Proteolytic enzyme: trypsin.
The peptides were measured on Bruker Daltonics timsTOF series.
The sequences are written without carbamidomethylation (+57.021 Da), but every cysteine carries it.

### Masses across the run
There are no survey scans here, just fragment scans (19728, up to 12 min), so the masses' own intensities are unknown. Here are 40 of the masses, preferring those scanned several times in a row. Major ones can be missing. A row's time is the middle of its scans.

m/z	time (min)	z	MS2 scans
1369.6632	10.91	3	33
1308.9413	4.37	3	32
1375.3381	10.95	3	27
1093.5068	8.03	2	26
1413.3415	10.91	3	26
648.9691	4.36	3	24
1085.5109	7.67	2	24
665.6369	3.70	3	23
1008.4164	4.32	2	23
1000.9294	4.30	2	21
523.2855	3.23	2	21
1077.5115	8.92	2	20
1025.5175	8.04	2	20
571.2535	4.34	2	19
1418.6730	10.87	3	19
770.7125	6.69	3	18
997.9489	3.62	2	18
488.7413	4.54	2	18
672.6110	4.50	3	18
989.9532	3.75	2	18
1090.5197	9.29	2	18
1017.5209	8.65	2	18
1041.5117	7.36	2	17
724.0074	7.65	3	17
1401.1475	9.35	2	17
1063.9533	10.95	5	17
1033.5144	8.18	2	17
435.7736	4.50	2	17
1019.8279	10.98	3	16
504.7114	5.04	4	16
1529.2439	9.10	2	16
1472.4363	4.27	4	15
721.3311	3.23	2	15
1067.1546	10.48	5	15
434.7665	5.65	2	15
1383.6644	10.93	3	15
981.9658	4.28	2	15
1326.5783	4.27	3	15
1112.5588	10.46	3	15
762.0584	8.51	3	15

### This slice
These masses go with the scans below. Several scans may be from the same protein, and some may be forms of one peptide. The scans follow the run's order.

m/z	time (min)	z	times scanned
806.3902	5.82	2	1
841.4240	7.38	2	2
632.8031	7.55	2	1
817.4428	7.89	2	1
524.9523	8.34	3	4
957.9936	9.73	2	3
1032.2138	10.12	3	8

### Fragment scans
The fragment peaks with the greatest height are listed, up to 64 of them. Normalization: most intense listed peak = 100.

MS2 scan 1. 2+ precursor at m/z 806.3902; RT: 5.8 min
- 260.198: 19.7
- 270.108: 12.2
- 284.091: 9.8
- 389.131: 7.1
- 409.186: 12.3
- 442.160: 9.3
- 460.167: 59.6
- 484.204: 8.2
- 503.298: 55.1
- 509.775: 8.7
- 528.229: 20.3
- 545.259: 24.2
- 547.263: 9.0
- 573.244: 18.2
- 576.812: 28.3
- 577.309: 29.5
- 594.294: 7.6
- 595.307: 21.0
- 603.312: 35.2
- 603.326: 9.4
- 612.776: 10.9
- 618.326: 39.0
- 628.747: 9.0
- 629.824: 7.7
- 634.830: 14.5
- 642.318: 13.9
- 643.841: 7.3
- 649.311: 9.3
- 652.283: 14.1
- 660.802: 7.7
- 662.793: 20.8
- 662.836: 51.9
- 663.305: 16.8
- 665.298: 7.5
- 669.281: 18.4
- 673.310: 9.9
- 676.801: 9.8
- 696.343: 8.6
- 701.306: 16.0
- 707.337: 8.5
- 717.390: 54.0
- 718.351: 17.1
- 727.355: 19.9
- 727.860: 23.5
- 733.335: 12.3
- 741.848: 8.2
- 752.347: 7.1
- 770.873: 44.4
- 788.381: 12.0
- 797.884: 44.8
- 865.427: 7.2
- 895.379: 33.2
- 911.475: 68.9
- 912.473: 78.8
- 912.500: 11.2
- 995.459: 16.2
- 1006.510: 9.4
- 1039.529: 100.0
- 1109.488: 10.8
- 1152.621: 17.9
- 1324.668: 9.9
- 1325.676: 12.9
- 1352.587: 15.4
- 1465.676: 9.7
Peak identities: 260.198: y2 +IK; 503.298: y4 +GW; 618.326: y5 +D; 717.390: y6 +V; 911.475: y8 +GH; 1039.529: y9 +Q; 1152.621: y10 +I; 576.812: y10++; 1324.668: y12 +GD; 662.836: y12++; 727.355: y13++ +E; 770.873: y14++ +S; 460.167: b5; 573.244: b6 +I; 701.306: b7 +Q; 895.379: b9 +GH; 1109.488: b11 +VD; 1352.587: b13 +GW; 676.801: b13++; 1465.676: b14 +I; 733.335: b14++; 718.351: y13-H2O++; 270.108: b3-H2O; 442.160: b5-H2O; 545.259: a6; 673.310: a7; 797.884: prec-NH3++; 389.131: int. SEGD; 409.186: int. GHVD; 577.309: y10++ iso1; 727.860: y13++ iso1; 912.473: y8 iso1; 1325.676: y12 iso1
Proposed sequence: ASEGDIQGHVDGWIK, high

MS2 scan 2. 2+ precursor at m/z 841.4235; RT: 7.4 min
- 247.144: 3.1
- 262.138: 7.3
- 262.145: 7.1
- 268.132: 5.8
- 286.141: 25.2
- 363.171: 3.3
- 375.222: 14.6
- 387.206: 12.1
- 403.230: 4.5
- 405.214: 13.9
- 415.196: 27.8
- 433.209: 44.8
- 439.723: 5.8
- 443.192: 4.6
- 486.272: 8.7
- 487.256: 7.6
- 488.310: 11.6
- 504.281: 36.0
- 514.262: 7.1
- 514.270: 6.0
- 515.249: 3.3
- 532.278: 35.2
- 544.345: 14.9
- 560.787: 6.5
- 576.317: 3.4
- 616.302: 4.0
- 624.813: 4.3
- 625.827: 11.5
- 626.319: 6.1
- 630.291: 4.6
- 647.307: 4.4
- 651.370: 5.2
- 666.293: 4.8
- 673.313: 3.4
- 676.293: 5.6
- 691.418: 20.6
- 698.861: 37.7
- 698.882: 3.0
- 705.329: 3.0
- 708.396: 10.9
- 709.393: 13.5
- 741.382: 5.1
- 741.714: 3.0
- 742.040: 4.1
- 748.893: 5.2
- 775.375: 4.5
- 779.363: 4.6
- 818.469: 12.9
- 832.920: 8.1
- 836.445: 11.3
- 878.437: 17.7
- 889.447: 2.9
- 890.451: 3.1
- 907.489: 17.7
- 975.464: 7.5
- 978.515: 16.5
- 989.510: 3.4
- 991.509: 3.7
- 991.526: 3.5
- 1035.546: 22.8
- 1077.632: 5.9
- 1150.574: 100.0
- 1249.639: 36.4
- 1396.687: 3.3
Peak identities: 262.138: y2 +DK; 375.222: y3 +I; 488.310: y4 +L; 651.370: y5 +Y; 708.396: y6 +G; 836.445: y7 +Q; 907.489: y8 +A; 978.515: y9 +A; 1035.546: y10 +G; 1150.574: y11 +N(deam); 1249.639: y12 +V; 1396.687: y13 +F; 698.861: y13++; 286.141: b3 +EGV; 433.209: b4 +F; 532.278: b5 +V; 647.307: b6 +N(deam); 775.375: b8 +GA; 890.451: y8-NH3; 268.132: b3-H2O; 415.196: b4-H2O; 514.262: b5-H2O; 405.214: a4; 504.281: a5; 832.920: prec-NH3++; 247.144: int. VF
Proposed sequence: EGVFVN(deam)GAAQGYLIDK, high

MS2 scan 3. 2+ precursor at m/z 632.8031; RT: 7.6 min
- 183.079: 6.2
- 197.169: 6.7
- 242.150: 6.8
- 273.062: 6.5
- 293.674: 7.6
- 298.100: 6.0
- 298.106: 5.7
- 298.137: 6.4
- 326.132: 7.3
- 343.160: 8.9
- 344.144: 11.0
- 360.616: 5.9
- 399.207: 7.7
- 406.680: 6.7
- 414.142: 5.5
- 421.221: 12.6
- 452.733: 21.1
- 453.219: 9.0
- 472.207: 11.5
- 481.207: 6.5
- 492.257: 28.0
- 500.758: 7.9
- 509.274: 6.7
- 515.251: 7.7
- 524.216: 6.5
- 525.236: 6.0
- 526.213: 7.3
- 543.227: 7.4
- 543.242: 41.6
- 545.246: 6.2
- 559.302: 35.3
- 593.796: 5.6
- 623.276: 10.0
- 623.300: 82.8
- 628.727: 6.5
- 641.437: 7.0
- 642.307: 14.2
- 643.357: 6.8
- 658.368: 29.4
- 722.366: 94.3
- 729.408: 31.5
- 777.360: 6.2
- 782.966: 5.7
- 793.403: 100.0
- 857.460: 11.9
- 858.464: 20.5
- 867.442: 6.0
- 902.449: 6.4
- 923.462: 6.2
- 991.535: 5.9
Peak identities: 421.221: y3 +M(ox)VR; 492.257: y4 +A; 623.300: y5 +M; 722.366: y6 +V; 793.403: y7 +A; 344.144: b3 +DDL; 472.207: b4 +Q; 543.242: b5 +A; 642.307: b6 +V; 559.302: y5-CH4SO; 658.368: y6-CH4SO; 729.408: y7-CH4SO; 857.460: y8-CH4SO; 326.132: b3-H2O; 525.236: b5-H2O; 526.213: b5-NH3; 242.150: int. LQ
Proposed sequence: DDLQAVMAM(ox)VR, high

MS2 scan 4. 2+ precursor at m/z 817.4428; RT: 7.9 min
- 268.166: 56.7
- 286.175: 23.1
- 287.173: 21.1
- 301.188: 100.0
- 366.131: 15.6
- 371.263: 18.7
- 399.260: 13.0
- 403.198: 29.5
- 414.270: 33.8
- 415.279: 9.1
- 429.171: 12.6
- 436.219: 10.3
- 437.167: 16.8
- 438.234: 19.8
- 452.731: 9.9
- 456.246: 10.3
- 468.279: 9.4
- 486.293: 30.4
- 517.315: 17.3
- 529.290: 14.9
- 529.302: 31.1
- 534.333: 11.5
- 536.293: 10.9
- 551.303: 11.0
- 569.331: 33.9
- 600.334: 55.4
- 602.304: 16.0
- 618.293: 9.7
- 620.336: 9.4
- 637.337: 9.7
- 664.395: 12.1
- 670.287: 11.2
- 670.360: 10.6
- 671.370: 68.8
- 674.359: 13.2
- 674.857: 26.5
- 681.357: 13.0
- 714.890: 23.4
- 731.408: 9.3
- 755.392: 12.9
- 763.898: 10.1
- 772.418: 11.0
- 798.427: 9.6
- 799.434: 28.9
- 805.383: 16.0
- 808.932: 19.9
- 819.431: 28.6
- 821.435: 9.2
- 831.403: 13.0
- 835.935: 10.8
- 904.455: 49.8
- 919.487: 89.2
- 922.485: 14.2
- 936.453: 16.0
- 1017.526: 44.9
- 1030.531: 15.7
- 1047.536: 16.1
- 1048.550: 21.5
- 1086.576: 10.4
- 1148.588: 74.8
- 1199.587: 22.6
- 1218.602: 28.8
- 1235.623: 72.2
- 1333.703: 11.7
Peak identities: 301.188: y3 +PGK; 414.270: y4 +L; 529.302: y5 +D; 600.334: y6 +A; 671.370: y7 +A; 919.487: y9 +TF; 1047.536: y10 +Q; 1148.588: y11 +T; 1235.623: y12 +S; 674.857: y13++ +I; 286.175: b3 +ATL; 399.260: b4 +I; 486.293: b5 +S; 1333.703: b13; 1218.602: y12-NH3; 268.166: b3-H2O; 468.279: b5-H2O; 569.331: b6-H2O; 798.427: b8-H2O; 1017.526: b10-NH3; 371.263: a4; 808.932: prec-NH3++
Proposed sequence: ATLISTQTFAADLPGK, high

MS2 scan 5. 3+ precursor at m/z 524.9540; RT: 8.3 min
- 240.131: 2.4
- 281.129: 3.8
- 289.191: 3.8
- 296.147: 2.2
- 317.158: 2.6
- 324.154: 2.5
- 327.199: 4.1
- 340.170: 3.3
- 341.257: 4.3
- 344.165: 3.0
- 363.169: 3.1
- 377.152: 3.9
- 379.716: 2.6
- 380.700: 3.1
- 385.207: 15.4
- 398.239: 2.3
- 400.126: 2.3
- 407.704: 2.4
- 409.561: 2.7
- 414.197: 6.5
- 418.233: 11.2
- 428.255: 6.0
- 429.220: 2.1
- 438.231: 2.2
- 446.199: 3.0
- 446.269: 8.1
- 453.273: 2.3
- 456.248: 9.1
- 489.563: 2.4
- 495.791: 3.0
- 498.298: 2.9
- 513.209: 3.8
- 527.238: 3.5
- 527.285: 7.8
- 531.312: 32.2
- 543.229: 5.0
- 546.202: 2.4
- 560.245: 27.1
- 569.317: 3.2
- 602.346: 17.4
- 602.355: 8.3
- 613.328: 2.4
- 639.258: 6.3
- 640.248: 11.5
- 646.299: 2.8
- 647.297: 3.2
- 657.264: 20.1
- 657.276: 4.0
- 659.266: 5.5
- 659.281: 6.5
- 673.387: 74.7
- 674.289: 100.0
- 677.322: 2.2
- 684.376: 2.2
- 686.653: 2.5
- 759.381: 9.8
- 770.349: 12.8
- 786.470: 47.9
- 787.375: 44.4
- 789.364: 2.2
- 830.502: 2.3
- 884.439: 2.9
Peak identities: 289.191: y3 +AAK; 418.233: y4 +E; 531.312: y5 +I; 602.355: y6 +A; 673.387: y7 +A; 786.470: y8 +I; 446.199: b4; 560.245: b5 +N; 674.289: b6 +N; 787.375: b7 +I; 498.298: y10-H2O++; 240.131: b2-H2O; 543.229: b5-NH3; 657.264: b6-NH3; 770.349: b7-NH3; 569.317: b11-H2O++; 646.299: a6; 759.381: a7; 385.207: int. AAIE
Proposed sequence: KEGMNNIIAAIEAAK, high

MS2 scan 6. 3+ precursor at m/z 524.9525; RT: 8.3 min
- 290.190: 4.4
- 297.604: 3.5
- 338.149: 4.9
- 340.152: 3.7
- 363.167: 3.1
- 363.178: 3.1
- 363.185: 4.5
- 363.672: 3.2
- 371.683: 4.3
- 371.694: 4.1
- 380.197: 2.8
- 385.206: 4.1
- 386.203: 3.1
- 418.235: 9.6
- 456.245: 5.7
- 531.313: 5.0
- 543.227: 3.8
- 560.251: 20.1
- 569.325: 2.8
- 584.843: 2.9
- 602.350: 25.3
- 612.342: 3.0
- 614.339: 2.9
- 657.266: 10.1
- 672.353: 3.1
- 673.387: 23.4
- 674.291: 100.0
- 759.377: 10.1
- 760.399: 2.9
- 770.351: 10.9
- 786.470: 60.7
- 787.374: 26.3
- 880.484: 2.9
The same precursor as scan 5 and at about the same time. Shared peaks include scan 5's b5, b6, b7, y5, y6, y7 and y8.
Peak identities: 531.313: y5; 602.350: y6 +A; 673.387: y7 +A; 786.470: y8 +I; 560.251: b5; 674.291: b6 +N; 787.374: b7 +I; 543.227: b5-NH3; 657.266: b6-NH3; 770.351: b7-NH3; 759.377: a7; 385.206: int. AAIE
Proposed sequence: KEGMNNIIAAIEAAK, high

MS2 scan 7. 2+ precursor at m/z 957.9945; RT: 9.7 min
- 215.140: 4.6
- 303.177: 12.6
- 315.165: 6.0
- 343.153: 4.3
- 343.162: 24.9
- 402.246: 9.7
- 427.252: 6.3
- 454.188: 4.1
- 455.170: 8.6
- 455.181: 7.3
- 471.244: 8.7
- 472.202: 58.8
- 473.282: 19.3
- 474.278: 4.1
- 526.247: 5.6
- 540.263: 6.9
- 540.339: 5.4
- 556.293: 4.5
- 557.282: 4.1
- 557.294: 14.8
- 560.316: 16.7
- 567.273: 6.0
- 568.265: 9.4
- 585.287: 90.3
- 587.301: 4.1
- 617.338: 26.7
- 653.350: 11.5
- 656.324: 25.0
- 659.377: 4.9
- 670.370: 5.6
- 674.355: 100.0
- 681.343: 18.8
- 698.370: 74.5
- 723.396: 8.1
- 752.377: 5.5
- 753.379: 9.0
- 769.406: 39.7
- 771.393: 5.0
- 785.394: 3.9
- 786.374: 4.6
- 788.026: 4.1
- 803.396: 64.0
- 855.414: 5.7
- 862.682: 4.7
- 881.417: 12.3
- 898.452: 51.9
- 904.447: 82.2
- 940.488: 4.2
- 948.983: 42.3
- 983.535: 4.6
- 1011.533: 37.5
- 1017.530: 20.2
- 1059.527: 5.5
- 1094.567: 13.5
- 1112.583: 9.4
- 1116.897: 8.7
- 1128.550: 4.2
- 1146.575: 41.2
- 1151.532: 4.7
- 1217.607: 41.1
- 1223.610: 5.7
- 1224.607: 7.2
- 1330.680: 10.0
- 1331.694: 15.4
Peak identities: 303.177: y2 +QR; 402.246: y3 +V; 473.282: y4 +A; 560.316: y5 +S; 617.338: y6 +G; 674.355: y7 +G; 803.396: y8 +E; 904.447: y9 +T; 1017.530: y10 +L; 1146.575: y11 +E; 1217.607: y12 +A; 1330.680: y13 +L; 343.162: b3 +NDI; 472.202: b4 +E; 585.287: b5 +I; 698.370: b6 +L; 769.406: b7 +A; 898.452: b8 +E; 1011.533: b9 +L; 1112.583: b10 +T; 785.394: y8-H2O; 786.374: y8-NH3; 1128.550: y11-H2O; 454.188: b4-H2O; 455.181: b4-NH3; 567.273: b5-H2O; 568.265: b5-NH3; 681.343: b6-NH3; 752.377: b7-NH3; 881.417: b8-NH3; 1094.567: b10-H2O; 1223.610: b11-H2O; 1224.607: b11-NH3; 315.165: a3; 557.294: a5; 983.535: a9; 948.983: prec-H2O++; 215.140: int. LT; 427.252: int. EILA; 471.244: int. DIEI; 1331.694: y13 iso1
Proposed sequence: NDIEILAELTEGGSAVQR, high

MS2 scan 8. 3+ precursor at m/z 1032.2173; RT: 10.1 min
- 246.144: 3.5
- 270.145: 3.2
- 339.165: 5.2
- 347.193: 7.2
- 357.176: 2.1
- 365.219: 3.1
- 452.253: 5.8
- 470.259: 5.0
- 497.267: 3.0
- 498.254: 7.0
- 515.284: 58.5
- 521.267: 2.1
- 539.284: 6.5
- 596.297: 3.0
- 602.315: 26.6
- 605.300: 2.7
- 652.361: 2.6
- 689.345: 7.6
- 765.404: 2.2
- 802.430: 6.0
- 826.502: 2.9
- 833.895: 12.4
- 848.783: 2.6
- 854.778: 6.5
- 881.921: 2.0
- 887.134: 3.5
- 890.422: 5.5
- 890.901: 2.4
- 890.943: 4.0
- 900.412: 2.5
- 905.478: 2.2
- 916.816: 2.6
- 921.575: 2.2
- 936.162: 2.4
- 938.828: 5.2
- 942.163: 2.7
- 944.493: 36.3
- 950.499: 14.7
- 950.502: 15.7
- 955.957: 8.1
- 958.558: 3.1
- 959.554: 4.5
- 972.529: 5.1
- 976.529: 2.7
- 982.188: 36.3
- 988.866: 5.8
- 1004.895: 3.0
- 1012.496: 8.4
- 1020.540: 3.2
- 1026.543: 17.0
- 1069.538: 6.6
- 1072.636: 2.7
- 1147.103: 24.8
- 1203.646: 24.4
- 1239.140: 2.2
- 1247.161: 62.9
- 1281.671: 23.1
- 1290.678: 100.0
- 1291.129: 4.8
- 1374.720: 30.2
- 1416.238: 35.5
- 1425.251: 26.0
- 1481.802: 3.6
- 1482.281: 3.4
Peak identities: 905.478: y17++; 1147.103: y21++; 1203.646: y22++ +L; 950.502: b17++; 1239.140: b22++; 1374.720: b25++ +ASI; 497.267: y9-H2O++; 1481.802: y27-H2O++; 1482.281: y27-NH3++; 1026.543: prec-NH3+++
Proposed sequence: NTVQFVLTRPEAPFLADLAMDFASILSK, very low

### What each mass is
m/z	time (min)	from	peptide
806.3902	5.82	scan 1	ASEGDIQGHVDGWIK
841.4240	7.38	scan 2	EGVFVN(deam)GAAQGYLIDK
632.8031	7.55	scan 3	DDLQAVMAM(ox)VR
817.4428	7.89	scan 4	ATLISTQTFAADLPGK
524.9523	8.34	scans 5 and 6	KEGMNNIIAAIEAAK
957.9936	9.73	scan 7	NDIEILAELTEGGSAVQR
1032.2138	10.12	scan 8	NTVQFVLTRPEAPFLADLAMDFASILSK (only a guess)